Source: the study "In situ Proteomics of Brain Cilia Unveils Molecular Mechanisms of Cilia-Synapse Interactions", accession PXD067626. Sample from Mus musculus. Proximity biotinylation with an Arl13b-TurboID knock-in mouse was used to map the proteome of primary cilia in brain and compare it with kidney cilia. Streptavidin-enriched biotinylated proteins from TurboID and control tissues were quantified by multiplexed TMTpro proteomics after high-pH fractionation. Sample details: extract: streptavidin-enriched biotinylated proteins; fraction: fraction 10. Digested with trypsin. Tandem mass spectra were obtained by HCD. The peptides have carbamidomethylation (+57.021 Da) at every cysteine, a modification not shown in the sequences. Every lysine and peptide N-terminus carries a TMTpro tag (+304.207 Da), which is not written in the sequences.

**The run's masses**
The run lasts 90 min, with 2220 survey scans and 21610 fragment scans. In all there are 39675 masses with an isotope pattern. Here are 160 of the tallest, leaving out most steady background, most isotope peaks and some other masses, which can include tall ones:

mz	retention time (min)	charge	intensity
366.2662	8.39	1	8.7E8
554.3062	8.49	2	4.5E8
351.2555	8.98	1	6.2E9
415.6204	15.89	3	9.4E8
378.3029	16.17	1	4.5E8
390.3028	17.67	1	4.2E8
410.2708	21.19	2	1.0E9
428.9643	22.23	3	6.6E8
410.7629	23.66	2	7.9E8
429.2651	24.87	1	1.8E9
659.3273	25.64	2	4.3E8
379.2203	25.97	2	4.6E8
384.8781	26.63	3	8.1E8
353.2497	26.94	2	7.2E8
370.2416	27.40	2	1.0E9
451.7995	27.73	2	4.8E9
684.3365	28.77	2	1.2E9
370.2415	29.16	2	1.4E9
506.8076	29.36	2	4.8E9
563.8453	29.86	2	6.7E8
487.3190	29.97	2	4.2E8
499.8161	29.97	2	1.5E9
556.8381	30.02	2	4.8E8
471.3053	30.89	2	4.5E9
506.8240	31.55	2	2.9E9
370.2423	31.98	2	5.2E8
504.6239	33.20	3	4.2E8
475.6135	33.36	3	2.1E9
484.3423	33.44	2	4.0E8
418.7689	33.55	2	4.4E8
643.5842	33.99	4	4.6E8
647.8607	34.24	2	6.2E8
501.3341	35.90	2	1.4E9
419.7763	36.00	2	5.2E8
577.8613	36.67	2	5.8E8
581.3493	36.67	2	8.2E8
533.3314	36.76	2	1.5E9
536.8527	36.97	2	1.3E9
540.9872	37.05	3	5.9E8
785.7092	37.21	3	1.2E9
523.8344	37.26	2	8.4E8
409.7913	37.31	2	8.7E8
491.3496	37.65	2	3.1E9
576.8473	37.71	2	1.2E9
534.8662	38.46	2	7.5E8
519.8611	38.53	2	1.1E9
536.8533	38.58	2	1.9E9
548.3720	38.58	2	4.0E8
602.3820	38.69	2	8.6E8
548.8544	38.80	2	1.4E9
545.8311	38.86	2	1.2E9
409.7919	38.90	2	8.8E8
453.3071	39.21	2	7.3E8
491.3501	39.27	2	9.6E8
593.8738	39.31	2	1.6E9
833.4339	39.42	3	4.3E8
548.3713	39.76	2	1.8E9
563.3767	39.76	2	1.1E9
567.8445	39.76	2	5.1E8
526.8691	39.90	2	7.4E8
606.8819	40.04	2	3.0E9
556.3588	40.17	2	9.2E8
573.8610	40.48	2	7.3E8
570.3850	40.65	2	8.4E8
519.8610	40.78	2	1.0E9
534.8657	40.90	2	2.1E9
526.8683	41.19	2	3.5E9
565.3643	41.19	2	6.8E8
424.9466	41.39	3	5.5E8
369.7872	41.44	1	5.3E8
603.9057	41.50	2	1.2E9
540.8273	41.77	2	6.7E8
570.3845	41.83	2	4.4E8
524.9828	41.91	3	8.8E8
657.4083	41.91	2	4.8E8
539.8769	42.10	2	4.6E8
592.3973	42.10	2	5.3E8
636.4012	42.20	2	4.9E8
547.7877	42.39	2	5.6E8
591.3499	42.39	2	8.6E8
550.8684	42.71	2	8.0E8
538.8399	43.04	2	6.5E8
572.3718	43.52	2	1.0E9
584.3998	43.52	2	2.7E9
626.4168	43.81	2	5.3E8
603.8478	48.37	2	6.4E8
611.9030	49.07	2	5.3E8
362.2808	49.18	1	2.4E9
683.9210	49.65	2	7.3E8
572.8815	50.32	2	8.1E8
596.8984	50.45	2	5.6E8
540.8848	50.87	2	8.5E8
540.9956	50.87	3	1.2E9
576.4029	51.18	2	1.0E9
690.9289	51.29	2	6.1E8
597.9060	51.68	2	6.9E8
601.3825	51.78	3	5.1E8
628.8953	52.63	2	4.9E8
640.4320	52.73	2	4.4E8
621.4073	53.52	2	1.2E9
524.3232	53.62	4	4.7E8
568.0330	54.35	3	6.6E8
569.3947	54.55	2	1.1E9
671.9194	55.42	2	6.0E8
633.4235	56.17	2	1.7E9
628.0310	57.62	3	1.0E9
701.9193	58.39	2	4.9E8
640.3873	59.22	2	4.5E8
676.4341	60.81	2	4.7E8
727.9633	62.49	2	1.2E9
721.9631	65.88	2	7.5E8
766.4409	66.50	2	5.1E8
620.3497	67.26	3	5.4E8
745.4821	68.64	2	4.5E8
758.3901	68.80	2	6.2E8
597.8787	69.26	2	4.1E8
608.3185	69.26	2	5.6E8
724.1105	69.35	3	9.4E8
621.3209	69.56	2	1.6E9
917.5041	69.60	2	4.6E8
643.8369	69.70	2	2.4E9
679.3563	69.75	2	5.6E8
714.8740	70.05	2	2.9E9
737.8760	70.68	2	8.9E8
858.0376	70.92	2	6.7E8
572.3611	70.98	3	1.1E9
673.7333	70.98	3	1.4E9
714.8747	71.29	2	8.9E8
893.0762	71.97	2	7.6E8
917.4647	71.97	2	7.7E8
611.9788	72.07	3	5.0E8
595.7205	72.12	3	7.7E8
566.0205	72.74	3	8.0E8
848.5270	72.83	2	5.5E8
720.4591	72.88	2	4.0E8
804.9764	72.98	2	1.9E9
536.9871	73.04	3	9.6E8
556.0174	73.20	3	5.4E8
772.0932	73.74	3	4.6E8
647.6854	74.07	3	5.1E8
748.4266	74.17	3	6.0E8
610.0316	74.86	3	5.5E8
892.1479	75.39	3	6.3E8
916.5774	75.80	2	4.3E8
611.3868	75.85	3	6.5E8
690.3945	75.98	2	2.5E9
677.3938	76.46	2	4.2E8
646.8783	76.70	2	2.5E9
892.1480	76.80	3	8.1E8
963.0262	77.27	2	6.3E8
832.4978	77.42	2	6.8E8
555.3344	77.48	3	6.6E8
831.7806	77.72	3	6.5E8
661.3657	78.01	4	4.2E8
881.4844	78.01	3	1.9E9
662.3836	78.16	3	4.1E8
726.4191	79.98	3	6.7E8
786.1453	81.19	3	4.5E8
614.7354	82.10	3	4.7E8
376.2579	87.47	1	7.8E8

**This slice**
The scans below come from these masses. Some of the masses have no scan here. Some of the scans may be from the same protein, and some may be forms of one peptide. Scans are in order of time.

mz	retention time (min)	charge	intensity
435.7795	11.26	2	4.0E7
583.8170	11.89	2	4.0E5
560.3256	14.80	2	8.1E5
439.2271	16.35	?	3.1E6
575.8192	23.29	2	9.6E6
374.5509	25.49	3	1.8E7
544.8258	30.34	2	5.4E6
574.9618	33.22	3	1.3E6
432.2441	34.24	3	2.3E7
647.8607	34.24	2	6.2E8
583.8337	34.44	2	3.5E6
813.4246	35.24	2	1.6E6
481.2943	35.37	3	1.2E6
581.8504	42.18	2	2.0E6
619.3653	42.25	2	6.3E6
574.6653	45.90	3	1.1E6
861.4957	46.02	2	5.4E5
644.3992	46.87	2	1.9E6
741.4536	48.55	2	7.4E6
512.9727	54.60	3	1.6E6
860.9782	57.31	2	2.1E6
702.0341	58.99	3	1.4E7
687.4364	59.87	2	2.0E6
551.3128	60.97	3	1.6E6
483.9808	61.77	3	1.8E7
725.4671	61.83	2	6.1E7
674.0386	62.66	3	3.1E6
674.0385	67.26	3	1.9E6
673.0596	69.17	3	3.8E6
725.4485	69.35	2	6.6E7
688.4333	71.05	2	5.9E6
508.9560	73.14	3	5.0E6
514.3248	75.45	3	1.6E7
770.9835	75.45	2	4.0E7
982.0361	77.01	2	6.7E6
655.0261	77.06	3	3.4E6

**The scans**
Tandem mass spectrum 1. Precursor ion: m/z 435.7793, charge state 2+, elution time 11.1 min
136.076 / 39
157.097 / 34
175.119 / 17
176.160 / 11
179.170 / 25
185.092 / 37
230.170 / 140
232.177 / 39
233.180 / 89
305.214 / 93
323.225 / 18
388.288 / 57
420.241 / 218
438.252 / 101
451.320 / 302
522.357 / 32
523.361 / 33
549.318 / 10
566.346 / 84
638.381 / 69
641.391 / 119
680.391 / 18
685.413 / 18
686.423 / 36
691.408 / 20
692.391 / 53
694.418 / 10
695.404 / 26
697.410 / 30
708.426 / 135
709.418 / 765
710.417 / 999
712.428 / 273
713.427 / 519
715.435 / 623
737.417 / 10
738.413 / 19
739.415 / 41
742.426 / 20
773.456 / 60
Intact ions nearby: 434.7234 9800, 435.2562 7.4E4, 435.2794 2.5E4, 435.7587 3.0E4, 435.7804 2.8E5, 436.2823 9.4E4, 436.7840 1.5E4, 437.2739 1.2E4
Peak identities: none made
What it could be: no peptide assigned

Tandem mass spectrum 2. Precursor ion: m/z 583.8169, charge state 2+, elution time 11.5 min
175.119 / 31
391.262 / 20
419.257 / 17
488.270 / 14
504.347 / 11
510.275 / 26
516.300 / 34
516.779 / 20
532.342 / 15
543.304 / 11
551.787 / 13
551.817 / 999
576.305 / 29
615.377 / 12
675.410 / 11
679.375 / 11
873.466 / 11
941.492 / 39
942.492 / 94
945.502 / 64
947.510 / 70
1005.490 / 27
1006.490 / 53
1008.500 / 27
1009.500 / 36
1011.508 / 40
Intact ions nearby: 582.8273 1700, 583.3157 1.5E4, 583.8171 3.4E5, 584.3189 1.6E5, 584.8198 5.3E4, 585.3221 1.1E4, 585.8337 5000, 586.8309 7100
Peak identities: 175.119 (y1) | 419.257 (b1) | 532.342 (b2) | 679.375 (b3) | 615.377 (b3-CH4SO) | 391.262 (a1) | 504.347 (a2) | 551.817 (prec-CH4SO 2+)
What it could be: {"NLM(ox)NQAR": "low"}
Source protein: V-type proton ATPase subunit E 1 (Atp6v1e1, P50518), if the peptide is right

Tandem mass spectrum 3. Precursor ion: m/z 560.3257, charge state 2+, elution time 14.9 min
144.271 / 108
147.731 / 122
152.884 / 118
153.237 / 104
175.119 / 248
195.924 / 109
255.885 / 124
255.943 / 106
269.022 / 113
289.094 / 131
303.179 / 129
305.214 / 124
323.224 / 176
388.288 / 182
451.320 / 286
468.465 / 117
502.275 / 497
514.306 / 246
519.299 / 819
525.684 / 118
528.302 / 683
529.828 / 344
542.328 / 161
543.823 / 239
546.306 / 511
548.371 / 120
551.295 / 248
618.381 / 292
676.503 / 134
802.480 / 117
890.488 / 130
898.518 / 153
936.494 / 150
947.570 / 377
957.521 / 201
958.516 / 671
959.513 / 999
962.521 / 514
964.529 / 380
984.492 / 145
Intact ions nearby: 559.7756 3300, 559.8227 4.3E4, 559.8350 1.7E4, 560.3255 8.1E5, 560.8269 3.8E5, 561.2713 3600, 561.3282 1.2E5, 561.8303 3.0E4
Peak identities: none made
What it could be: no peptide assigned

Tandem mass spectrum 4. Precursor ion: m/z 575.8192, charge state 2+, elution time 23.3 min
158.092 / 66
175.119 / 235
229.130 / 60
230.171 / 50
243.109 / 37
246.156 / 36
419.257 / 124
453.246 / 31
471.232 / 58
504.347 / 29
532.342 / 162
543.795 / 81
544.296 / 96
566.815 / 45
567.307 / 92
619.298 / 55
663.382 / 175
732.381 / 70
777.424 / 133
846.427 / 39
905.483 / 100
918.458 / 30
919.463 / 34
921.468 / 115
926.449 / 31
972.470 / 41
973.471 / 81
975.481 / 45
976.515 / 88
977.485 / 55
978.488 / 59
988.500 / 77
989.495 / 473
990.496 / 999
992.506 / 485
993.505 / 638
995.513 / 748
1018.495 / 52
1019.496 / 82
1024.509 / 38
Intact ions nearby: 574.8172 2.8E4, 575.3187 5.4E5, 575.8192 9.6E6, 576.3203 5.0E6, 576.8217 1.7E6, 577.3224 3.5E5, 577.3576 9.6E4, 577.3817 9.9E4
Peak identities: 175.119 (y1) | 246.156 (y2) | 619.298 (y5) | 732.381 (y6) | 419.257 (b1) | 532.342 (b2) | 663.382 (b3) | 777.424 (b4) | 905.483 (b5) | 976.515 (b6) | 158.092 (y1-NH3) | 229.130 (y2-NH3) | 471.232 (y4-NH3) | 504.347 (a2) | 566.815 (prec-H2O 2+) | 567.307 (prec-NH3 2+)
What it could be: {"NLMNQAR": "very high"}
Source protein: V-type proton ATPase subunit E 1 (Atp6v1e1, P50518)

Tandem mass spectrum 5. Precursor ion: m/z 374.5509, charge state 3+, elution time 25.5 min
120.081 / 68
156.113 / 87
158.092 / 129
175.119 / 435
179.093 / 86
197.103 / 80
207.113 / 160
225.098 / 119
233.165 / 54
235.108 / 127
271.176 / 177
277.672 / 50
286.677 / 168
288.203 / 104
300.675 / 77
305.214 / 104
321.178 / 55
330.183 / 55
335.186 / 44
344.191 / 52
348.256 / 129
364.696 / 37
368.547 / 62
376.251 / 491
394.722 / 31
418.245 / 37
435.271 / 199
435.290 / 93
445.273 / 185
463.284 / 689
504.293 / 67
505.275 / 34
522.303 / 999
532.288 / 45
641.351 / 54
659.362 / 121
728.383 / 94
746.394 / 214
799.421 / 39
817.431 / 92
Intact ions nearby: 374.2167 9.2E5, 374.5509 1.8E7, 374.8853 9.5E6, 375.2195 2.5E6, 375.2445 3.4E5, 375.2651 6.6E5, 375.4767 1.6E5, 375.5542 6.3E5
Peak identities: 175.119 (y1) | 288.203 (y2) | 435.271 (y3) | 522.303 (y4) | 659.362 (y5) | 330.183 (y5 2+) | 746.394 (y6) | 376.251 (b1) | 463.284 (b2) | 300.675 (b3 2+) | 344.191 (b4 2+) | 158.092 (y1-NH3) | 271.176 (y2-NH3) | 418.245 (y3-NH3) | 504.293 (y4-H2O) | 505.275 (y4-NH3) | 641.351 (y5-H2O) | 321.178 (y5-H2O 2+) | 728.383 (y6-H2O) | 364.696 (y6-H2O 2+) | 445.273 (b2-H2O) | 335.186 (b4-H2O 2+) | 348.256 (a1) | 435.290 (a2) | 368.547 (prec-H2O 3+) | 197.103 (internal SH-CO) | 207.113 (internal SF-CO) | 225.098 (internal SH) | 235.108 (internal SF) | 120.081 (Imm-F) | 305.214 (cleaved tag)
What it could be: {"ASHSFLR": "very high"}
Source protein: Beta-soluble NSF attachment protein (Napb, P28663)

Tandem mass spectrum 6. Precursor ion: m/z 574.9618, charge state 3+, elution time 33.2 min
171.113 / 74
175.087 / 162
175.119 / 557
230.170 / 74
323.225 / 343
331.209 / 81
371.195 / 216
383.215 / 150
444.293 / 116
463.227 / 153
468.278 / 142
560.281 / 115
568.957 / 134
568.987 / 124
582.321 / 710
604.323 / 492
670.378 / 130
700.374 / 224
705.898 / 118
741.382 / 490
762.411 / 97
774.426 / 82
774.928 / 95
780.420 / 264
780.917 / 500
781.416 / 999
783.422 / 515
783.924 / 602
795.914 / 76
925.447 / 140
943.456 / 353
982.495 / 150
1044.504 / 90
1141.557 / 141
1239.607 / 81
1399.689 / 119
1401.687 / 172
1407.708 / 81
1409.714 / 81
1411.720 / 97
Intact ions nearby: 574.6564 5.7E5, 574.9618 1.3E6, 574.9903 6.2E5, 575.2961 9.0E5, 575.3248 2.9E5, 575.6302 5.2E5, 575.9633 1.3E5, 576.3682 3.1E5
Peak identities: 175.119 (y1) | 331.209 (y3) | 444.293 (y4) | 604.323 (y5) | 741.382 (y6) | 371.195 (y6 2+) | 943.456 (y7) | 1044.504 (y8) | 1141.557 (y9) | 468.278 (b1) | 582.321 (b2) | 780.420 (b4) | 982.495 (b5) | 560.281 (b6 2+) | 762.411 (b4-H2O) | 568.957 (prec-H2O 3+)
What it could be: {"YNPTW(ox)HCIVGR": "high"}
Source protein: Dynein light chain 1, cytoplasmic (Dynll1, P63168) (or a close relative)

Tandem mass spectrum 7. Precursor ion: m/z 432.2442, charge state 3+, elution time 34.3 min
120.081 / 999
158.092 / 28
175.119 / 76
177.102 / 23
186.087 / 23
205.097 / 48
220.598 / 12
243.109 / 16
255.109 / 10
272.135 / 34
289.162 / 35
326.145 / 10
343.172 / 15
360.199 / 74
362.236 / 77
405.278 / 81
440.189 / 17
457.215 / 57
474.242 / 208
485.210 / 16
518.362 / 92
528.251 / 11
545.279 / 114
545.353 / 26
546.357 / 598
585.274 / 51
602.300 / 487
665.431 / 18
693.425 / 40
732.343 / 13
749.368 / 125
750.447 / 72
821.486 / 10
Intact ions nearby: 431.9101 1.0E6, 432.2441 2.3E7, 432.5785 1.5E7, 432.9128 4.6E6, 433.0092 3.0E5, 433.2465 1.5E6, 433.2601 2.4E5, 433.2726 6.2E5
Peak identities: 175.119 (y1) | 289.162 (y2) | 360.199 (y3) | 474.242 (y4) | 545.279 (y5) | 602.300 (y6) | 749.368 (y7) | 362.236 (b1) | 546.357 (b3) | 693.425 (b4) | 750.447 (b5) | 821.486 (b6) | 158.092 (y1-NH3) | 272.135 (y2-NH3) | 343.172 (y3-NH3) | 457.215 (y4-NH3) | 528.251 (y5-NH3) | 585.274 (y6-NH3) | 732.343 (y7-NH3) | 405.278 (a2) | 518.362 (a3) | 665.431 (a4) | 177.102 (internal FG-CO) | 186.087 (internal AN) | 205.097 (internal FG) | 243.109 (internal GAN) | 120.081 (Imm-F)
What it could be: {"GALFGANANR": "very high"}
Source protein: V-type proton ATPase subunit E 1 (Atp6v1e1, P50518)

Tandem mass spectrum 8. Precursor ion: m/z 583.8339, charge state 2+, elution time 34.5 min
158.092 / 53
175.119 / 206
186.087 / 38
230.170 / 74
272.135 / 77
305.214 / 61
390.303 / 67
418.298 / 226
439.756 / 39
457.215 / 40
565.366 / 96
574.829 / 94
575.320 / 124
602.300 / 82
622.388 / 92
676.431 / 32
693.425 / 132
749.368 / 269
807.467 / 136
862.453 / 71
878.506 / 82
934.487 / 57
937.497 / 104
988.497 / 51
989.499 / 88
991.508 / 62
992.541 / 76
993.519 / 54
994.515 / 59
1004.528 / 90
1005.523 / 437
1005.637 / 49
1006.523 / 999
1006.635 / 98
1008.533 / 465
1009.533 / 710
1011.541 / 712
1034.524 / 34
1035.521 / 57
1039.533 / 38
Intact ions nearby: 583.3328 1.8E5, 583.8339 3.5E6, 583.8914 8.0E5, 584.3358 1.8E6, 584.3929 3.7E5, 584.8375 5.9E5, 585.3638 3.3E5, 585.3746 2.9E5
Against scan 7, the neutral mass is about 128.06 Da lighter. The peaks in common include scan 7's y1, y6 and y7. Moved by the same mass: that scan's b3 to 418.298 (b1 here), b4 to 565.366 (b2 here), b5 to 622.388 (b3 here), b6 to 693.425 (b4 here).
Peak identities: 175.119 (y1) | 602.300 (y6) | 749.368 (y7) | 418.298 (b1) | 565.366 (b2) | 622.388 (b3) | 693.425 (b4) | 807.467 (b5) | 878.506 (b6) | 992.541 (b7) | 158.092 (y1-NH3) | 272.135 (y2-NH3) | 457.215 (y4-NH3) | 390.303 (a1) | 574.829 (prec-H2O 2+) | 575.320 (prec-NH3 2+) | 305.214 (cleaved tag)
What it could be: {"LFGANANR": "very high"}
Source protein: V-type proton ATPase subunit E 1 (Atp6v1e1, P50518)

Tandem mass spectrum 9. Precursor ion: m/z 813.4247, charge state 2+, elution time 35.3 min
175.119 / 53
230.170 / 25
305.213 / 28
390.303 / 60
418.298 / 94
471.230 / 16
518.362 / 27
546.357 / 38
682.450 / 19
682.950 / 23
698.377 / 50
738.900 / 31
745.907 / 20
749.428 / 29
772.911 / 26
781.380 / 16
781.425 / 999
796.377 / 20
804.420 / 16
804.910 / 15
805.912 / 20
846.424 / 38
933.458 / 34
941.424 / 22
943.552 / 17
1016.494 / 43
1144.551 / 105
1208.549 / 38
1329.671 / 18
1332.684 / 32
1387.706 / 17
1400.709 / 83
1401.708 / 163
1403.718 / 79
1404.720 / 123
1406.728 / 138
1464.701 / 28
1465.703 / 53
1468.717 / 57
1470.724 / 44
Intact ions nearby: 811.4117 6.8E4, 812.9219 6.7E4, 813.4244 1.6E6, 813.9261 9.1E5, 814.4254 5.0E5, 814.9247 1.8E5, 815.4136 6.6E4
Peak identities: 175.119 (y1) | 846.424 (y7) | 933.458 (y8) | 1208.549 (y10) | 418.298 (b1) | 546.357 (b2) | 471.230 (y4-NH3) | 1016.494 (y9-CH4SO) | 1144.551 (y10-CH4SO) | 943.552 (b6-CH4SO) | 390.303 (a1) | 518.362 (a2) | 781.425 (prec-CH4SO 2+) | 804.420 (prec-H2O 2+) | 804.910 (prec-NH3 2+) | 305.213 (cleaved tag)
What it could be: {"IQM(ox)SNLMNQAR": "very high"}
Source protein: V-type proton ATPase subunit E 1 (Atp6v1e1, P50518)

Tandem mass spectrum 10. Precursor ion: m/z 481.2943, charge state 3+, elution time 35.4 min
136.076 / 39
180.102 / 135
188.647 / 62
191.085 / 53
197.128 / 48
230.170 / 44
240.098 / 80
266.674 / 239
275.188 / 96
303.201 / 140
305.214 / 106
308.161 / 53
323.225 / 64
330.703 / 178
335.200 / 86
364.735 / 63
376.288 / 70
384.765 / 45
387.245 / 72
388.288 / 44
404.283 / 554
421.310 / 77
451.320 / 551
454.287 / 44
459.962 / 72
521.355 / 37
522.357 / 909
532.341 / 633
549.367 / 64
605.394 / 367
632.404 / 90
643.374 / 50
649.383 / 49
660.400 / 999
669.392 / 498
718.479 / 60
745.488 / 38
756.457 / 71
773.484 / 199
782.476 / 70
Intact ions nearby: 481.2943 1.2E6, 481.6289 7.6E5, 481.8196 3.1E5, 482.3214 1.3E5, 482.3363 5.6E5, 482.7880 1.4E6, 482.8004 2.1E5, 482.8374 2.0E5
Peak identities: 451.320 (y1) | 522.357 (y2) | 669.392 (y3) | 335.200 (y3 2+) | 782.476 (y4) | 404.283 (b1) | 532.341 (b2) | 660.400 (b3) | 773.484 (b4) | 605.394 (y3-CH4SO) | 303.201 (y3-CH4SO 2+) | 718.479 (y4-CH4SO) | 643.374 (b3-NH3) | 756.457 (b4-NH3) | 376.288 (a1) | 632.404 (a3) | 745.488 (a4) | 459.962 (prec-CH4SO 3+) | 305.214 (cleaved tag)
What it could be: {"VQQLM(ox)AK": "very high"}
Source protein: Eukaryotic translation initiation factor 4 gamma 1 (Eif4g1, Q6NZJ6)

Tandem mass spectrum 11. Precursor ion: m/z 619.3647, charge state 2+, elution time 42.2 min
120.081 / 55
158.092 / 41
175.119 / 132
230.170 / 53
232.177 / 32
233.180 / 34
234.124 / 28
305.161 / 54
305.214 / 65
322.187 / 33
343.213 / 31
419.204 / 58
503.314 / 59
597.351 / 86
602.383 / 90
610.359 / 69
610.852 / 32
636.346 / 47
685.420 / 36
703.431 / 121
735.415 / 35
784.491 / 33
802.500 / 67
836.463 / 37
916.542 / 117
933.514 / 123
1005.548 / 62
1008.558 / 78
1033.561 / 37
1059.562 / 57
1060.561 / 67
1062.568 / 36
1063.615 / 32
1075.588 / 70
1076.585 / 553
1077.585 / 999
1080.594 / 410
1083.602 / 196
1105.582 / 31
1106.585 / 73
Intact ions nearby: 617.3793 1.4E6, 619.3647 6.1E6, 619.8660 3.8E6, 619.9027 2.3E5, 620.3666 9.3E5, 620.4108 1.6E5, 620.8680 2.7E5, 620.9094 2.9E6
Peak identities: 175.119 (y1) | 322.187 (y2) | 636.346 (y5) | 735.415 (y6) | 836.463 (y7) | 503.314 (b2) | 602.383 (b3) | 703.431 (b4) | 802.500 (b5) | 916.542 (b6) | 1063.615 (b7) | 158.092 (y1-NH3) | 305.161 (y2-NH3) | 419.204 (y3-NH3) | 685.420 (b4-H2O) | 784.491 (b5-H2O) | 610.359 (prec-H2O 2+) | 610.852 (prec-NH3 2+) | 120.081 (Imm-F) | 305.214 (cleaved tag)
What it could be: {"PTVTVNFR": "very high"}
Source protein: Eukaryotic translation initiation factor 4 gamma 1 (Eif4g1, Q6NZJ6)

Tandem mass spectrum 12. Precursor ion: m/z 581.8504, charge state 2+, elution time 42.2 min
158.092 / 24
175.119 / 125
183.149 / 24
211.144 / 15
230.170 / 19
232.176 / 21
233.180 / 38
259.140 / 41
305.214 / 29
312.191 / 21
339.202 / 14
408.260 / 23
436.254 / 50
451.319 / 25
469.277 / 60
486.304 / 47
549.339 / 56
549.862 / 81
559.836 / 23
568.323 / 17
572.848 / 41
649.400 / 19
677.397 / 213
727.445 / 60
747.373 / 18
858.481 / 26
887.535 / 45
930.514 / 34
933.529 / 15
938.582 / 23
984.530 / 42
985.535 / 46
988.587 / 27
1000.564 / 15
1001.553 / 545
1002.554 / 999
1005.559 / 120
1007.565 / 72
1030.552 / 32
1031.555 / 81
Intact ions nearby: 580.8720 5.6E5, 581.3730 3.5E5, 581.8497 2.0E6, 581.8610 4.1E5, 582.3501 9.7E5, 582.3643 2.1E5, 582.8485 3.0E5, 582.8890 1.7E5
Peak identities: 175.119 (y1) | 486.304 (y4) | 727.445 (y6) | 436.254 (b1) | 549.339 (b2) | 677.397 (b3) | 887.535 (b5) | 988.587 (b6) | 158.092 (y1-NH3) | 259.140 (y2-NH3) | 469.277 (y4-NH3) | 408.260 (a1) | 649.400 (a3) | 572.848 (prec-H2O 2+) | 312.191 (internal PLT) | 339.202 (internal LQP) | 305.214 (cleaved tag)
What it could be: {"MLQPLTR": "high"}
Source protein: Serine-protein kinase ATM (Atm, Q62388)

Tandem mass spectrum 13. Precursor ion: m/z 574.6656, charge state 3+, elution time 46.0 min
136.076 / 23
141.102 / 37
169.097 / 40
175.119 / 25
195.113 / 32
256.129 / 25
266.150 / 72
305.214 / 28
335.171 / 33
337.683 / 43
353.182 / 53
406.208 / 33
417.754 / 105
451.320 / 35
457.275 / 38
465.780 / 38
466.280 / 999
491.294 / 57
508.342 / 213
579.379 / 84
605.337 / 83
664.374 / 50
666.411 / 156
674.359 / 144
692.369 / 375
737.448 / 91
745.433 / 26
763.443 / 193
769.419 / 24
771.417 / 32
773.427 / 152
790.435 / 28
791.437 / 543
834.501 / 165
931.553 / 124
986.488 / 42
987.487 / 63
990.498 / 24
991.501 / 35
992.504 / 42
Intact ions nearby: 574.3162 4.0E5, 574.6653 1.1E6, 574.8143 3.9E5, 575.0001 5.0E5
Peak identities: 451.320 (y1) | 508.342 (y2) | 579.379 (y3) | 666.411 (y4) | 737.448 (y5) | 834.501 (y6) | 417.754 (y6 2+) | 931.553 (y7) | 466.280 (y7 2+) | 491.294 (b1) | 605.337 (b2) | 692.369 (b3) | 791.437 (b4) | 457.275 (y7-H2O 2+) | 674.359 (b3-H2O) | 773.427 (b4-H2O) | 664.374 (a3) | 763.443 (a4) | 141.102 (internal PA-CO) | 169.097 (internal PA) | 195.113 (internal PP) | 256.129 (internal PAS) | 266.150 (internal PPA) | 353.182 (internal PPAS) | 305.214 (cleaved tag)
What it could be: {"WNSVPPASAGK": "very high"}
Source protein: Protein LYRIC (Mtdh, Q80WJ7)

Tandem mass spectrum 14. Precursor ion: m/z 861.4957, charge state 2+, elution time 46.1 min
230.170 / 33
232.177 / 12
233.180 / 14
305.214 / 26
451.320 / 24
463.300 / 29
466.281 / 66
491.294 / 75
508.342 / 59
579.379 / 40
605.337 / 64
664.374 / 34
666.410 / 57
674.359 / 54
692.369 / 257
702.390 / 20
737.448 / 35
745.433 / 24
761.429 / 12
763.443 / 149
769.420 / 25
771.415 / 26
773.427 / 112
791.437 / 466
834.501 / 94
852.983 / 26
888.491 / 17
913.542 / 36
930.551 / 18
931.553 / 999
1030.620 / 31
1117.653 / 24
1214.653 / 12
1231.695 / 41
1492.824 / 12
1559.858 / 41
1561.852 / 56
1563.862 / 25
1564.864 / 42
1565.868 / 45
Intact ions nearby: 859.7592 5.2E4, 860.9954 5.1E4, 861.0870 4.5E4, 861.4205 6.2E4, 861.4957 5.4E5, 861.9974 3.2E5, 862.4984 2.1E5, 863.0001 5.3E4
Same neutral mass as scan 13, in a different charge state and at about the same time. Recurring here: that scan's y1, y2, y3, y4, y5, y6, y7 and y7 2+.
Peak identities: 451.320 (y1) | 508.342 (y2) | 579.379 (y3) | 666.410 (y4) | 737.448 (y5) | 834.501 (y6) | 931.553 (y7) | 466.281 (y7 2+) | 1030.620 (y8) | 1117.653 (y9) | 1231.695 (y10) | 491.294 (b1) | 605.337 (b2) | 692.369 (b3) | 791.437 (b4) | 888.491 (b5) | 1214.653 (b9) | 913.542 (y7-H2O) | 674.359 (b3-H2O) | 773.427 (b4-H2O) | 463.300 (a1) | 664.374 (a3) | 763.443 (a4) | 852.983 (prec-NH3 2+) | 305.214 (cleaved tag)
What it could be: {"WNSVPPASAGK": "very high"}
Source protein: Protein LYRIC (Mtdh, Q80WJ7)

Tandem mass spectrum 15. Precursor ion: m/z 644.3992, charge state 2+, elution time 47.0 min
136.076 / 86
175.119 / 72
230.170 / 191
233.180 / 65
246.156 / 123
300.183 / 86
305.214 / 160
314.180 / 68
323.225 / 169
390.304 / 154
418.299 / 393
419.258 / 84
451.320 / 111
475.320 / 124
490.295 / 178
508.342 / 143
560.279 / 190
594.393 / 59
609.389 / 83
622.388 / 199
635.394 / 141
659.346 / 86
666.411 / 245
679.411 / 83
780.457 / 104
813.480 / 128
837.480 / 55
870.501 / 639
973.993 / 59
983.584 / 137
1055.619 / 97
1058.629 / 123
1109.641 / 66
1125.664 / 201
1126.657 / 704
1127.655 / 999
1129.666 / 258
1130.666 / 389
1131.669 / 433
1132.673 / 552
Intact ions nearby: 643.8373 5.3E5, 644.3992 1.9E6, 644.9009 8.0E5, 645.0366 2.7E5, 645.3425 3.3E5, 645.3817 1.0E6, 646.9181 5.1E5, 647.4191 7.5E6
Peak identities: 451.320 (y1) | 508.342 (y2) | 609.389 (y3) | 666.411 (y4) | 813.480 (y5) | 870.501 (y6) | 418.299 (b1) | 475.320 (b2) | 622.388 (b3) | 679.411 (b4) | 780.457 (b5) | 837.480 (b6) | 390.304 (a1) | 594.393 (a3) | 635.394 (prec-H2O 2+) | 305.214 (cleaved tag)
What it could be: {"IGFGTGK": "very high"}
Source protein: Synaptotagmin-like protein 2 (Sytl2, Q99N50)

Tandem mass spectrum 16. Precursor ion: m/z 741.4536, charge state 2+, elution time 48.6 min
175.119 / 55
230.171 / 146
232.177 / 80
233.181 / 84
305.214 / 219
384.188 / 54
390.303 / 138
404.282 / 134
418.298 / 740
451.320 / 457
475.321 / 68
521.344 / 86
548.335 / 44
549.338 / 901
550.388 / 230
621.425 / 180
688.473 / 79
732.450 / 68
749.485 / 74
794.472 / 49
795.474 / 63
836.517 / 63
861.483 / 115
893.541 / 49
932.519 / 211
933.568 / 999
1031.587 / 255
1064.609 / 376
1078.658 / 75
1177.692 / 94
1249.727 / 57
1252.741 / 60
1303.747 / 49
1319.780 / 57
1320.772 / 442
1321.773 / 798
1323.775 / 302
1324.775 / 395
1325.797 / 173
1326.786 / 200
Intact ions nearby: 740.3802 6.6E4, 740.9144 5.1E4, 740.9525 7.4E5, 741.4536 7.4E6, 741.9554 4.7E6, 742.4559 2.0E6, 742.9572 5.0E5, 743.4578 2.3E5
Peak identities: 451.320 (y1) | 550.388 (y2) | 621.425 (y3) | 749.485 (y4) | 836.517 (y5) | 933.568 (y6) | 1064.609 (y7) | 418.298 (b1) | 549.338 (b2) | 861.483 (b5) | 932.519 (b6) | 1031.587 (b7) | 390.303 (a1) | 521.344 (a2) | 732.450 (prec-H2O 2+) | 384.188 (internal PSQA) | 305.214 (cleaved tag)
What it could be: {"LMPSQAVK": "very high"}
Source protein: EH domain-containing protein 1 (Ehd1, Q9WVK4)

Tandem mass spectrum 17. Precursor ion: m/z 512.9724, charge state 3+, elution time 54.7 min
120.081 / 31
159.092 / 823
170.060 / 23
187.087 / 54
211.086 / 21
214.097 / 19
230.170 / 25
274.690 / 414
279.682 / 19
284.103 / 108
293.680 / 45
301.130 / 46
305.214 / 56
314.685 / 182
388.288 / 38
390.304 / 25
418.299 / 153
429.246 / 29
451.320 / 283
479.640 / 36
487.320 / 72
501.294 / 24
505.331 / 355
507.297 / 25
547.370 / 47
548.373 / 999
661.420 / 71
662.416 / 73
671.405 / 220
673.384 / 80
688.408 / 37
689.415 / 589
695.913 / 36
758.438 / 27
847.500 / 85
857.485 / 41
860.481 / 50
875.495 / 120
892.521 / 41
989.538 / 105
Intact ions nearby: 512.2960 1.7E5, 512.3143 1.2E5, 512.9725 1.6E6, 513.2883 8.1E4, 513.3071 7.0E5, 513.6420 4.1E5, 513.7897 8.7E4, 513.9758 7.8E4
Peak identities: 451.320 (y1) | 548.373 (y2) | 274.690 (y2 2+) | 662.416 (y3) | 418.299 (b1) | 505.331 (b2) | 689.415 (b4) | 875.495 (b5) | 989.538 (b6) | 487.320 (b2-H2O) | 671.405 (b4-H2O) | 857.485 (b5-H2O) | 390.304 (a1) | 661.420 (a4) | 847.500 (a5) | 507.297 (prec-NH3 3+) | 301.130 (internal WN) | 159.092 (Imm-W) | 305.214 (cleaved tag)
What it could be: {"LSPSWNPK": "very high"}
Source protein: Autophagy-related protein 2 homolog B (Atg2b, Q80XK6)

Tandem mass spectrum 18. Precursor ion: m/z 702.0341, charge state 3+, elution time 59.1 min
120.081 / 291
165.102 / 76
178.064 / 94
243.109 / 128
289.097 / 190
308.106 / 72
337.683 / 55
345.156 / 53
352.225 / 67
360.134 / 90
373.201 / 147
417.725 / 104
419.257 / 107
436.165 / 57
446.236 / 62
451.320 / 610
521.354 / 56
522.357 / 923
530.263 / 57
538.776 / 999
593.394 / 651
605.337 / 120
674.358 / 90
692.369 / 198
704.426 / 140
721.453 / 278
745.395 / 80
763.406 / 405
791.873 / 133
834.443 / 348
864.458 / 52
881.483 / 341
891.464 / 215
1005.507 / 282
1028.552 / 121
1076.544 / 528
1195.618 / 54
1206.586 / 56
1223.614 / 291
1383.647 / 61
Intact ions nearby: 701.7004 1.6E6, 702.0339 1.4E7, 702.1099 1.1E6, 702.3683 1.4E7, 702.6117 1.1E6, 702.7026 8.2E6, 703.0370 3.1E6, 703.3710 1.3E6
Peak identities: 451.320 (y1) | 522.357 (y2) | 593.394 (y3) | 721.453 (y4) | 881.483 (y5) | 1028.552 (y6) | 419.257 (b1) | 605.337 (b2) | 692.369 (b3) | 763.406 (b4) | 834.443 (b5) | 891.464 (b6) | 1005.507 (b7) | 1076.544 (b8) | 1223.614 (b9) | 1383.647 (b10) | 704.426 (y4-NH3) | 864.458 (y5-NH3) | 674.358 (b3-H2O) | 745.395 (b4-H2O) | 1206.586 (b9-NH3) | 1195.618 (a9) | 243.109 (internal AGN) | 289.097 (internal CQ) | 308.106 (internal FC) | 345.156 (internal WSA) | 360.134 (internal CQA) | 436.165 (internal FCQ) | 120.081 (Imm-F)
What it could be: {"NWSAAGNAFCQAAK": "very high"}
Source protein: Beta-soluble NSF attachment protein (Napb, P28663)

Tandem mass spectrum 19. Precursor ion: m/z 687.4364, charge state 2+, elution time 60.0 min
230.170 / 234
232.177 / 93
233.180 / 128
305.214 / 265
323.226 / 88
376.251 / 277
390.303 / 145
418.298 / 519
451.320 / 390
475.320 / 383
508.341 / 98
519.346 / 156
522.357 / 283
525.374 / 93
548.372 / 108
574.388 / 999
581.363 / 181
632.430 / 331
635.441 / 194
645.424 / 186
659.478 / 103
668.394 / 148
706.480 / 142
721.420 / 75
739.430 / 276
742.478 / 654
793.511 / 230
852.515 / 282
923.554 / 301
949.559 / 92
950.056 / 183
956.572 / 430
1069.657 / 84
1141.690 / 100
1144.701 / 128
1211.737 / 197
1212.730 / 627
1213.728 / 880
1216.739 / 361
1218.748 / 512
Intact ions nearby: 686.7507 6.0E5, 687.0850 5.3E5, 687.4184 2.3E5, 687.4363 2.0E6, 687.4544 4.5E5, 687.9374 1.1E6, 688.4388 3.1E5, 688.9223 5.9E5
Peak identities: 451.320 (y1) | 522.357 (y2) | 635.441 (y3) | 706.480 (y4) | 793.511 (y5) | 956.572 (y6) | 418.298 (b1) | 581.363 (b2) | 668.394 (b3) | 739.430 (b4) | 852.515 (b5) | 923.554 (b6) | 721.420 (b4-H2O) | 390.303 (a1) | 305.214 (cleaved tag)
What it could be: {"LYSALAK": "very high"}
Source protein: Nocturnin (Noct, O35710)

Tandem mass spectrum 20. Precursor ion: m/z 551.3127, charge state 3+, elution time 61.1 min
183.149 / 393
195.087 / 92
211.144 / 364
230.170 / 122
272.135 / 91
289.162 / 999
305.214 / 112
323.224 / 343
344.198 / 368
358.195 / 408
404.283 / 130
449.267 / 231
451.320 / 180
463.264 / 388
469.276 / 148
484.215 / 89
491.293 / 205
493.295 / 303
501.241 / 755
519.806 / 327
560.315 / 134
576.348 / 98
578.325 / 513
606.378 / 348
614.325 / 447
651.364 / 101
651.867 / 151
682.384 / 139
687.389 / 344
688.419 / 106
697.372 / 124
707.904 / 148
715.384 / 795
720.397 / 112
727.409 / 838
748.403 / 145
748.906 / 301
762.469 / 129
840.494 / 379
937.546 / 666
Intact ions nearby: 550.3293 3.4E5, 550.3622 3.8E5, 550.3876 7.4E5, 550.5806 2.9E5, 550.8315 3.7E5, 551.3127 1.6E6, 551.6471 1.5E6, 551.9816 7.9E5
Peak identities: 289.162 (y2) | 501.241 (y4) | 614.325 (y5) | 727.409 (y6) | 840.494 (y7) | 937.546 (y8) | 469.276 (y8 2+) | 491.293 (b1) | 578.325 (b2) | 715.384 (b3) | 358.195 (b3 2+) | 463.264 (b5 2+) | 519.806 (b6 2+) | 576.348 (b7 2+) | 682.384 (b9 2+) | 272.135 (y2-NH3) | 484.215 (y4-NH3) | 560.315 (b2-H2O) | 697.372 (b3-H2O) | 687.389 (a3) | 183.149 (internal PL-CO) | 211.144 (internal PL) | 305.214 (cleaved tag)
What it could be: {"WSHPLLIPDNR": "very high"}
Source protein: EH domain-containing protein 1 (Ehd1, Q9WVK4) (or a close relative)

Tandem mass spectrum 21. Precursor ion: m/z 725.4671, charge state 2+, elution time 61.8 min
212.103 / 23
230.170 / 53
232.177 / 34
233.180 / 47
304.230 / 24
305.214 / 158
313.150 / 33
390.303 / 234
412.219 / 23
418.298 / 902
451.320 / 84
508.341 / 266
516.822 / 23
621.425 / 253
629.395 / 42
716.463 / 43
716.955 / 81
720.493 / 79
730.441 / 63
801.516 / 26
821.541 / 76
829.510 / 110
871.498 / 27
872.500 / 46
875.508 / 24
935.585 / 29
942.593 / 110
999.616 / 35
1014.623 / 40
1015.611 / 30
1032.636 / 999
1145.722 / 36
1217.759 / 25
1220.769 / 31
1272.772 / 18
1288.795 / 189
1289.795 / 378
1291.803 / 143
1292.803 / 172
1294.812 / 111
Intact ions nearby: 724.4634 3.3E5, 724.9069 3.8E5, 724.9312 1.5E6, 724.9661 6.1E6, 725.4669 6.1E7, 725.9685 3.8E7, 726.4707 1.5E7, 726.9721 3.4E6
Peak identities: 451.320 (y1) | 508.341 (y2) | 621.425 (y3) | 720.493 (y4) | 821.541 (y5) | 935.585 (y6) | 1032.636 (y7) | 516.822 (y7 2+) | 418.298 (b1) | 629.395 (b3) | 730.441 (b4) | 829.510 (b5) | 942.593 (b6) | 999.616 (b7) | 1014.623 (y7-H2O) | 1015.611 (y7-NH3) | 390.303 (a1) | 801.516 (a5) | 716.463 (prec-H2O 2+) | 716.955 (prec-NH3 2+) | 212.103 (internal PN) | 313.150 (internal PNT) | 412.219 (internal PNTV) | 305.214 (cleaved tag)
What it could be: {"LPNTVLGK": "very high"}
Source protein: EH domain-containing protein 1 (Ehd1, Q9WVK4)

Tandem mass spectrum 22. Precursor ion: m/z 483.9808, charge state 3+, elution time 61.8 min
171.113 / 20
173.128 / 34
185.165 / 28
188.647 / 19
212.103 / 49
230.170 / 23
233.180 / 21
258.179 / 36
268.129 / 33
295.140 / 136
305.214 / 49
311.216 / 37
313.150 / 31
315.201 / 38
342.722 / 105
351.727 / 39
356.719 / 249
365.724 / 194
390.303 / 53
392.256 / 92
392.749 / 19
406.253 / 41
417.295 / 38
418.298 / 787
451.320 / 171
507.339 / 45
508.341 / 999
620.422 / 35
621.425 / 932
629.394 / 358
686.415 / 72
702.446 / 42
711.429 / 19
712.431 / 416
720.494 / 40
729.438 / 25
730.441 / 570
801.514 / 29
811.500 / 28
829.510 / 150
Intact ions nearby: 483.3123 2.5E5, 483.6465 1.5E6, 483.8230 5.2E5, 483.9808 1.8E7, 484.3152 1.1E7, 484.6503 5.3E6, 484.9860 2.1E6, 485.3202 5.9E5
Same neutral mass as scan 21, at another charge and at about the same time. Shared peaks include scan 21's b1, b3, b4, b5, y1, y2, y3 and y4.
Peak identities: 451.320 (y1) | 508.341 (y2) | 621.425 (y3) | 311.216 (y3 2+) | 720.494 (y4) | 418.298 (b1) | 629.394 (b3) | 730.441 (b4) | 829.510 (b5) | 712.431 (b4-H2O) | 811.500 (b5-H2O) | 390.303 (a1) | 702.446 (a4) | 801.514 (a5) | 171.113 (internal LG) | 212.103 (internal PN) | 295.140 (internal PNT-H2O) | 313.150 (internal PNT) | 305.214 (cleaved tag)
What it could be: {"LPNTVLGK": "very high"}
Source protein: EH domain-containing protein 1 (Ehd1, Q9WVK4)

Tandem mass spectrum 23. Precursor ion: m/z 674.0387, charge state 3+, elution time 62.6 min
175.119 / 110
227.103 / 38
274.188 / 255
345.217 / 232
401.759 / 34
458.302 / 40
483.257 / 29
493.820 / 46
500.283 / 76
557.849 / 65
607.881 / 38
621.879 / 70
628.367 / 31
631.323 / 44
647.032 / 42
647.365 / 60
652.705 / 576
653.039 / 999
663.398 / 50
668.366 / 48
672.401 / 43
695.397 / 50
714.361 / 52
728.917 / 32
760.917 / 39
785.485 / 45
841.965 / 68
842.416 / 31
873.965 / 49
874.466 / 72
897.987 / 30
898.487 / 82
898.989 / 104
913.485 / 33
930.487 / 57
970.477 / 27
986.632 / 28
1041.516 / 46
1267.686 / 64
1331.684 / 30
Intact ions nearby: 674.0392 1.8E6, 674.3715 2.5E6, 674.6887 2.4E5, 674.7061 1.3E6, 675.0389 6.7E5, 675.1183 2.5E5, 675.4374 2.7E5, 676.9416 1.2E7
Peak identities: 175.119 (y1) | 274.188 (y2) | 500.283 (y4) | 631.323 (y5) | 1331.684 (y11) | 345.217 (b3 2+) | 401.759 (b4 2+) | 458.302 (b5 2+) | 986.632 (b6) | 493.820 (b6 2+) | 557.849 (b7 2+) | 621.879 (b8 2+) | 695.397 (b9 2+) | 760.917 (b10 2+) | 873.965 (b12 2+) | 483.257 (y4-NH3) | 714.361 (y6-CH4SO) | 842.416 (y7-CH4SO) | 970.477 (y8-CH4SO) | 1041.516 (y9-CH4SO) | 1267.686 (y11-CH4SO) | 672.401 (b3-NH3) | 785.485 (b4-NH3) | 652.705 (prec-CH4SO 3+) | 668.366 (prec-NH3 3+) | 653.039 (prec-CH4SO 3+ isotope) | 874.466 (b12 2+ isotope)
What it could be: {"RLDLIAQQM(ox)MPEVR": "very high"}
Source protein: V-type proton ATPase subunit E 1 (Atp6v1e1, P50518)

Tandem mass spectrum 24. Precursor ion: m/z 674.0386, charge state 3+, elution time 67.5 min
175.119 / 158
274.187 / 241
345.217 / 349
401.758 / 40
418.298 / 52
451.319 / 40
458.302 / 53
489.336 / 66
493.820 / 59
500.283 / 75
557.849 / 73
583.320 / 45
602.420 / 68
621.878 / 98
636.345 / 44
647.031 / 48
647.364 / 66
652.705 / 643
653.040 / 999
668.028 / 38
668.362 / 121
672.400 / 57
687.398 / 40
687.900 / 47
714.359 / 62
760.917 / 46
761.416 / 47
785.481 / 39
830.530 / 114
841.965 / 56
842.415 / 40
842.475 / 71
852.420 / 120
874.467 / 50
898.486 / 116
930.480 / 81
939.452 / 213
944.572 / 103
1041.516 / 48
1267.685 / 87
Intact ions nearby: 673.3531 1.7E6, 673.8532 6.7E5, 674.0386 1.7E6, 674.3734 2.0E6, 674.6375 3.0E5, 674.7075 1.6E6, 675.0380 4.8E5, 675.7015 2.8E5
The same precursor as scan 23, but 5 min later. A modification may sit on another residue here, which would move the fragments between the two sites. Recurring here: that scan's b5 2+, b6 2+, b7 2+, b8 2+, b10 2+, y1, y2 and y4.
Peak identities: 175.119 (y1) | 274.187 (y2) | 500.283 (y4) | 345.217 (b3 2+) | 401.758 (b4 2+) | 458.302 (b5 2+) | 493.820 (b6 2+) | 557.849 (b7 2+) | 621.878 (b8 2+) | 687.398 (b9 2+) | 760.917 (b10 2+) | 583.320 (y5-CH4SO) | 714.359 (y6-CH4SO) | 842.415 (y7-CH4SO) | 1041.516 (y9-CH4SO) | 1267.685 (y11-CH4SO) | 672.400 (b3-NH3) | 785.481 (b4-NH3) | 652.705 (prec-CH4SO 3+) | 668.028 (prec-H2O 3+) | 668.362 (prec-NH3 3+) | 653.040 (prec-CH4SO 3+ isotope) | 687.900 (b9 2+ isotope) | 761.416 (b10 2+ isotope)
What it could be: {"RLDLIAQQMM(ox)PEVR": "high", "RLDLIAQQM(ox)MPEVR": "very low"}
The doubt is over which residue is modified.
Source protein: V-type proton ATPase subunit E 1 (Atp6v1e1, P50518)

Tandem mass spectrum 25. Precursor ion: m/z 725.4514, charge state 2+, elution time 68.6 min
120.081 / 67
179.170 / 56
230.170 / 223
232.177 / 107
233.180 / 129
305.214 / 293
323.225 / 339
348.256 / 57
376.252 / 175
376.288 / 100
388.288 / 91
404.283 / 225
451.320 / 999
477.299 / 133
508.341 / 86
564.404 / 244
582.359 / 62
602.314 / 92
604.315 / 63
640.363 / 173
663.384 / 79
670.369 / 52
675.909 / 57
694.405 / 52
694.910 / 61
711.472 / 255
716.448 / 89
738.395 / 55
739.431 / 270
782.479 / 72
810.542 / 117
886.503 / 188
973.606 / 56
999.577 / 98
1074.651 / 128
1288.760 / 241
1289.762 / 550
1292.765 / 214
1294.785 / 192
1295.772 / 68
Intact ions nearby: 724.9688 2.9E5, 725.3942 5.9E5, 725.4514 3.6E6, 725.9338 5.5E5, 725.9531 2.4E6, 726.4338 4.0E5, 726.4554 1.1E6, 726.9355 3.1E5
Peak identities: 451.320 (y1) | 564.404 (y2) | 711.472 (y3) | 810.542 (y4) | 973.606 (y5) | 1074.651 (y6) | 376.252 (b1) | 477.299 (b2) | 640.363 (b3) | 739.431 (b4) | 886.503 (b5) | 999.577 (b6) | 348.256 (a1) | 716.448 (prec-H2O 2+) | 120.081 (Imm-F) | 305.214 (cleaved tag)
What it could be: {"ATYVFLK": "very high"}
Source protein: Tetratricopeptide repeat protein 39B (Ttc39b, Q8BYY4)

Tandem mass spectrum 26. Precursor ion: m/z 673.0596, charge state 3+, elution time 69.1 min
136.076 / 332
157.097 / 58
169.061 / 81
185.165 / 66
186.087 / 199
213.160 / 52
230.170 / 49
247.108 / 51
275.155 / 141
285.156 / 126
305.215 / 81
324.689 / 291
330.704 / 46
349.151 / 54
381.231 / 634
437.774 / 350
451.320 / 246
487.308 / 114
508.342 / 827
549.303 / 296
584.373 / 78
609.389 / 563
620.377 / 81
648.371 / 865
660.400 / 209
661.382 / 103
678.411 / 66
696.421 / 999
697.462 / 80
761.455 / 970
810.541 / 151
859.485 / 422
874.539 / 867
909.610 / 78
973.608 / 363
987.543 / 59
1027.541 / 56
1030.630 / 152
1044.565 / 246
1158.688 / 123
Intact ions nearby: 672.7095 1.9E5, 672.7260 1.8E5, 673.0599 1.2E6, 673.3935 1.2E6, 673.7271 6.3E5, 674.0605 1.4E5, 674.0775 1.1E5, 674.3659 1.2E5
Peak identities: 451.320 (y1) | 508.342 (y2) | 609.389 (y3) | 696.421 (y4) | 859.485 (y5) | 987.543 (y6) | 1044.565 (y7) | 549.303 (b2) | 648.371 (b3) | 761.455 (b4) | 874.539 (b5) | 973.608 (b6) | 1030.630 (b7) | 1158.688 (b8) | 678.411 (y4-H2O) | 1027.541 (y7-NH3) | 584.373 (b3-CH4SO) | 697.462 (b4-CH4SO) | 810.541 (b5-CH4SO) | 909.610 (b6-CH4SO) | 620.377 (a3) | 157.097 (internal VG) | 185.165 (internal VL-CO) | 186.087 (internal GQ) | 213.160 (internal VL) | 285.156 (internal VGQ) | 349.151 (internal GQY) | 136.076 (Imm-Y) | 305.215 (cleaved tag)
What it could be: {"PM(ox)VLLVGQYSTGK": "moderate", "P(ox)MVLLVGQYSTGK": "very low"}
The doubt is over which residue is modified.
Source protein: EH domain-containing protein 1 (Ehd1, Q9WVK4) (or a close relative)

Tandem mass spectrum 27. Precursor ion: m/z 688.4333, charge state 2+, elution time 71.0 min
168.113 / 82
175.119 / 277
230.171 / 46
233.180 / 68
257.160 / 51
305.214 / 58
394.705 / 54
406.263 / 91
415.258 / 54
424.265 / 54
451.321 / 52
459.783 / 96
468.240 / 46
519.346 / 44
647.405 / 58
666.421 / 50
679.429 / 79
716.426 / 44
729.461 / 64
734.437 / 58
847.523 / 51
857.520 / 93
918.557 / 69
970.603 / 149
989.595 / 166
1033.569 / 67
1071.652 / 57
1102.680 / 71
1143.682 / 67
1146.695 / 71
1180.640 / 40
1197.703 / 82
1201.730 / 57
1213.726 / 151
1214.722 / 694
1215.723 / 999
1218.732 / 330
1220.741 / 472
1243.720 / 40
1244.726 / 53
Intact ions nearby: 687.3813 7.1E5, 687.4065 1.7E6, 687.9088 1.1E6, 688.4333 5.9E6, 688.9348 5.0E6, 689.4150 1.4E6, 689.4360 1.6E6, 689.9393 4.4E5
Peak identities: 175.119 (y1) | 729.461 (y7) | 857.520 (y8) | 970.603 (y9) | 406.263 (b1) | 519.346 (b2) | 647.405 (b3) | 734.437 (b4) | 847.523 (b5) | 918.557 (b6) | 989.595 (b7) | 1102.680 (b8) | 257.160 (y2-NH3) | 716.426 (b4-H2O) | 679.429 (prec-H2O 2+) | 305.214 (cleaved tag)
What it could be: {"TIQSLAAIVR": "very high"}
Source protein: Guanine nucleotide-binding protein G(o) subunit alpha (Gnao1, P18872)

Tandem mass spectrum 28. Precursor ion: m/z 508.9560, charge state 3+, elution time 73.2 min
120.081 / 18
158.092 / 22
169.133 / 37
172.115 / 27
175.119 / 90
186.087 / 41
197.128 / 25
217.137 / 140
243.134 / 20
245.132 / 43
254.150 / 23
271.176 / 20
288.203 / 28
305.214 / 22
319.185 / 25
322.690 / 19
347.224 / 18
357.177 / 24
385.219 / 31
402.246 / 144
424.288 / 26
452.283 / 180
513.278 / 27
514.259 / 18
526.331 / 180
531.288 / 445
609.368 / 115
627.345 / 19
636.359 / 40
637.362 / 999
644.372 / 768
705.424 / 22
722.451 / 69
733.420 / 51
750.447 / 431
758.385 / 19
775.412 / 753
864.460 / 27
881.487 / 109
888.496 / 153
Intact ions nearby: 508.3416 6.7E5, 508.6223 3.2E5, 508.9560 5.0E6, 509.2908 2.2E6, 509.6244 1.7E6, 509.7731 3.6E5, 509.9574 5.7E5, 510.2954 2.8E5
Peak identities: 175.119 (y1) | 288.203 (y2) | 402.246 (y3) | 531.288 (y4) | 644.372 (y5) | 322.690 (y5 2+) | 775.412 (y6) | 888.496 (y7) | 452.283 (b1) | 637.362 (b3) | 750.447 (b4) | 881.487 (b5) | 158.092 (y1-NH3) | 271.176 (y2-NH3) | 385.219 (y3-NH3) | 513.278 (y4-H2O) | 514.259 (y4-NH3) | 627.345 (y5-NH3) | 758.385 (y6-NH3) | 733.420 (b4-NH3) | 864.460 (b5-NH3) | 424.288 (a1) | 609.368 (a3) | 722.451 (a4) | 186.087 (internal GQ) | 217.137 (internal IM-CO) | 243.134 (internal IE) | 245.132 (internal IM) | 357.177 (internal IEN) | 120.081 (Imm-F) | 305.214 (cleaved tag)
What it could be: {"FGQIMIENLR": "very high"}
Source protein: Leucine carboxyl methyltransferase 1 (Lcmt1, A2RTH5)

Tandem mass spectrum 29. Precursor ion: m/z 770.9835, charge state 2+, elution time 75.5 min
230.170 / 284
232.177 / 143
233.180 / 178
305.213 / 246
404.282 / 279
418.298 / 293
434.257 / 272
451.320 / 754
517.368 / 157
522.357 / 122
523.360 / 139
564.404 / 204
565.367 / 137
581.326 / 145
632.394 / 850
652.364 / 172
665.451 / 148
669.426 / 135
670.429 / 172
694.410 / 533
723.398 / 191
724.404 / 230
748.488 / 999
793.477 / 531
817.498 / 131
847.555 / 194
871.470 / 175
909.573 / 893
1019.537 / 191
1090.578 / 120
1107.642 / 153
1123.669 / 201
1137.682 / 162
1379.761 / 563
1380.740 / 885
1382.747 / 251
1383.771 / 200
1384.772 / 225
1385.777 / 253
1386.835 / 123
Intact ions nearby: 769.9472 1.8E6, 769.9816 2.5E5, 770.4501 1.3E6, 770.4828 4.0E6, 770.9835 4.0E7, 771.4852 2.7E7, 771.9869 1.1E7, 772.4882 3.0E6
Peak identities: 451.320 (y1) | 564.404 (y2) | 665.451 (y3) | 909.573 (y5) | 1137.682 (y7) | 404.282 (b1) | 517.368 (b2) | 632.394 (b3) | 305.213 (cleaved tag)
What it could be: {"VLDPFTIK": "very high"}
Source protein: Transketolase (Tkt, P40142)

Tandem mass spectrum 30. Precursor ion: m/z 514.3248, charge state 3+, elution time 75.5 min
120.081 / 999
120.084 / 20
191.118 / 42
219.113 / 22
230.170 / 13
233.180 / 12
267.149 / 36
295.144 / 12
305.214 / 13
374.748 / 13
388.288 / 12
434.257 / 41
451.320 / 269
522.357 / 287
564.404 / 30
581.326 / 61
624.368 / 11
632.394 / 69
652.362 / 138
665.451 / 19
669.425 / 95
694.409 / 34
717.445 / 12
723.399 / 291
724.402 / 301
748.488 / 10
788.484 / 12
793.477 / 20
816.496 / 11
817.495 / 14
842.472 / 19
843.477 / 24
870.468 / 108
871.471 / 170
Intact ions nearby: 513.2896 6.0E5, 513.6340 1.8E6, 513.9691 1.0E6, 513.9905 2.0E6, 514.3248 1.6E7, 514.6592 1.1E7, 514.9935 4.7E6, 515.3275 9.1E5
Peak identities: 451.320 (y1) | 564.404 (y2) | 665.451 (y3) | 632.394 (b3) | 120.081 (Imm-F) | 305.214 (cleaved tag)
What it could be: {"VLDPFTIK": "low", "DVLPFTLK": "very low"}
The fragments do not clearly separate these candidates.
Source protein: Transketolase (Tkt, P40142), if the peptide is right

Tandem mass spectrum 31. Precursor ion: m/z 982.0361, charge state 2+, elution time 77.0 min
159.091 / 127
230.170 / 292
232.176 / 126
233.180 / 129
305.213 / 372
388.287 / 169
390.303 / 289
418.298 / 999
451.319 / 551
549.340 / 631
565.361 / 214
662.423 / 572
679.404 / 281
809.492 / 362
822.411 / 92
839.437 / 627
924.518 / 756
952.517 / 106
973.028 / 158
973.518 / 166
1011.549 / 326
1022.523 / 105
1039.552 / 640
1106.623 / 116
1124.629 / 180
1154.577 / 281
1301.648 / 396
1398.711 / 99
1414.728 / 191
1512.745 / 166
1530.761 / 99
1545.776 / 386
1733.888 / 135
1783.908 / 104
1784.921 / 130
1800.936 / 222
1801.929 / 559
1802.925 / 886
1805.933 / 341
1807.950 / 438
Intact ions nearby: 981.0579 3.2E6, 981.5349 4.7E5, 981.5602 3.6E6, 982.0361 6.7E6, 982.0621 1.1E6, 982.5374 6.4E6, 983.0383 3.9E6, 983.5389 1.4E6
Peak identities: 451.319 (y1) | 565.361 (y2) | 679.404 (y3) | 839.437 (y4) | 952.517 (y5) | 1039.552 (y6) | 1154.577 (y7) | 1301.648 (y8) | 1414.728 (y9) | 1545.776 (y10) | 418.298 (b1) | 549.340 (b2) | 662.423 (b3) | 809.492 (b4) | 924.518 (b5) | 1011.549 (b6) | 1124.629 (b7) | 1398.711 (b9) | 1512.745 (b10) | 822.411 (y4-NH3) | 1022.523 (y6-NH3) | 1106.623 (b7-H2O) | 390.303 (a1) | 973.028 (prec-H2O 2+) | 973.518 (prec-NH3 2+) | 305.213 (cleaved tag)
What it could be: {"LMLFDSICNNK": "very high"}
Source protein: Guanine nucleotide-binding protein G(o) subunit alpha (Gnao1, P18872)

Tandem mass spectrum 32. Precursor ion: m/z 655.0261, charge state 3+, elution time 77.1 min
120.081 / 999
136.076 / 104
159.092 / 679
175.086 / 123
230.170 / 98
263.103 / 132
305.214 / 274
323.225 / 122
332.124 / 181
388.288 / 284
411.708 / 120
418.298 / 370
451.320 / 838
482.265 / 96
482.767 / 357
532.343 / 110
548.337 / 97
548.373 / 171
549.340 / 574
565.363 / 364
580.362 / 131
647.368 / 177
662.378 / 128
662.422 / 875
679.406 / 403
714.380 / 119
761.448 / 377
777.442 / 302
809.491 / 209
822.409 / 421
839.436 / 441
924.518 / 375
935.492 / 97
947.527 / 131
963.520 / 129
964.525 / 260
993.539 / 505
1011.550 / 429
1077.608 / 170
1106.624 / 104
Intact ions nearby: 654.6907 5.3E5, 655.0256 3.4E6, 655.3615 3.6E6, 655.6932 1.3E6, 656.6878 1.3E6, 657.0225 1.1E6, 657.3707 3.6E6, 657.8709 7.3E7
The same neutral mass as scan 31, at another charge and at about the same time. Recurring here: that scan's b3, b4, b5, b6, y1, y2, y3 and y4.
Peak identities: 451.320 (y1) | 565.363 (y2) | 679.406 (y3) | 839.436 (y4) | 418.298 (b1) | 549.340 (b2) | 662.422 (b3) | 809.491 (b4) | 924.518 (b5) | 1011.550 (b6) | 548.337 (y2-NH3) | 662.378 (y3-NH3) | 822.409 (y4-NH3) | 411.708 (y4-NH3 2+) | 935.492 (y5-NH3) | 993.539 (b6-H2O) | 1106.624 (b7-H2O) | 263.103 (internal FD) | 120.081 (Imm-F) | 305.214 (cleaved tag)
What it could be: {"LMLFDSICNNK": "very high"}
Source protein: Guanine nucleotide-binding protein G(o) subunit alpha (Gnao1, P18872)

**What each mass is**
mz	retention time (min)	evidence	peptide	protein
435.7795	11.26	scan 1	unlabelled	-
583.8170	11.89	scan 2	NLM(ox)NQAR (uncertain)	Atp6v1e1, if the peptide is right
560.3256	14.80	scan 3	unlabelled	-
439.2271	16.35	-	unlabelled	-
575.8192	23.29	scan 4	NLMNQAR	Atp6v1e1
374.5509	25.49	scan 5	ASHSFLR	Napb
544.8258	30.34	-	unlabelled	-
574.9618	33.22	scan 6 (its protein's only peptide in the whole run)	YNPTW(ox)HCIVGR	Dynll1 (or a close relative) (rests on one peptide)
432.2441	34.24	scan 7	GALFGANANR	Atp6v1e1
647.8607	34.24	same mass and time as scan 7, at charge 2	GALFGANANR	Atp6v1e1
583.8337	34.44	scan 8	LFGANANR	Atp6v1e1
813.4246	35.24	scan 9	IQM(ox)SNLMNQAR	Atp6v1e1
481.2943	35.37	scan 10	VQQLM(ox)AK	Eif4g1
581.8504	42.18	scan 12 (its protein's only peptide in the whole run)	MLQPLTR	Atm (rests on one peptide)
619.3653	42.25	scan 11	PTVTVNFR	Eif4g1
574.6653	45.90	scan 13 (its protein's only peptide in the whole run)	WNSVPPASAGK	Mtdh (rests on one peptide)
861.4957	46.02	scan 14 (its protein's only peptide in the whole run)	WNSVPPASAGK	Mtdh (rests on one peptide)
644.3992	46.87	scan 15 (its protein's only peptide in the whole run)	IGFGTGK	Sytl2 (rests on one peptide)
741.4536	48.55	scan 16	LMPSQAVK	Ehd1
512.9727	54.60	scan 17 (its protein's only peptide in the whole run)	LSPSWNPK	Atg2b (rests on one peptide)
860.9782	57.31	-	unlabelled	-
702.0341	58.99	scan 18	NWSAAGNAFCQAAK	Napb
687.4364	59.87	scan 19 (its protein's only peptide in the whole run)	LYSALAK	Noct (rests on one peptide)
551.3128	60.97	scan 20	WSHPLLIPDNR	Ehd1 (or a close relative)
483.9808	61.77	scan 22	LPNTVLGK	Ehd1
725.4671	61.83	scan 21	LPNTVLGK	Ehd1
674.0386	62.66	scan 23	RLDLIAQQM(ox)MPEVR	Atp6v1e1
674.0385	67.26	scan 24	RLDLIAQQMM(ox)PEVR (site uncertain)	Atp6v1e1
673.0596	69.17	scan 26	PM(ox)VLLVGQYSTGK (site uncertain)	Ehd1 (or a close relative)
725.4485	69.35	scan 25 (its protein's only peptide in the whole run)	ATYVFLK	Ttc39b (rests on one peptide)
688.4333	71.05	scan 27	TIQSLAAIVR	Gnao1
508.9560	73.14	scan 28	FGQIMIENLR	Lcmt1
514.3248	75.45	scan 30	VLDPFTIK (only a guess)	Tkt, if the peptide is right
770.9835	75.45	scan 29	VLDPFTIK	Tkt
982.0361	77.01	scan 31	LMLFDSICNNK	Gnao1
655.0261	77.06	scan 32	LMLFDSICNNK	Gnao1

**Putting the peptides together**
- Scans 4, 7, 8, 9, 23 and 24: 5 peptides of V-type proton ATPase subunit E 1 (Atp6v1e1, P50518). These scans cover residues 70-80 and 199-222 of its 226 residues. Scan 2 may belong here too.
- Scans 5 and 18: 2 peptides of Beta-soluble NSF attachment protein (Napb, P28663). These scans cover residues 23-29 and 57-70 of its 298 residues.
- Scans 10 and 11: 2 peptides of Eukaryotic translation initiation factor 4 gamma 1 (Eif4g1, Q6NZJ6). These scans cover residues 837-844 and 1024-1030 of its 1600 residues.
- Scans 16, 20, 21, 22 and 26: 4 peptides of EH domain-containing protein 1 (Ehd1, Q9WVK4). These scans cover residues 59-71, 258-268, 403-410 and 476-483 of its 534 residues. 2 of the peptides could also come from a close relative.
- Scans 27, 31 and 32: 2 peptides of Guanine nucleotide-binding protein G(o) subunit alpha (Gnao1, P18872). These scans cover residues 77-86 and 248-258 of its 354 residues.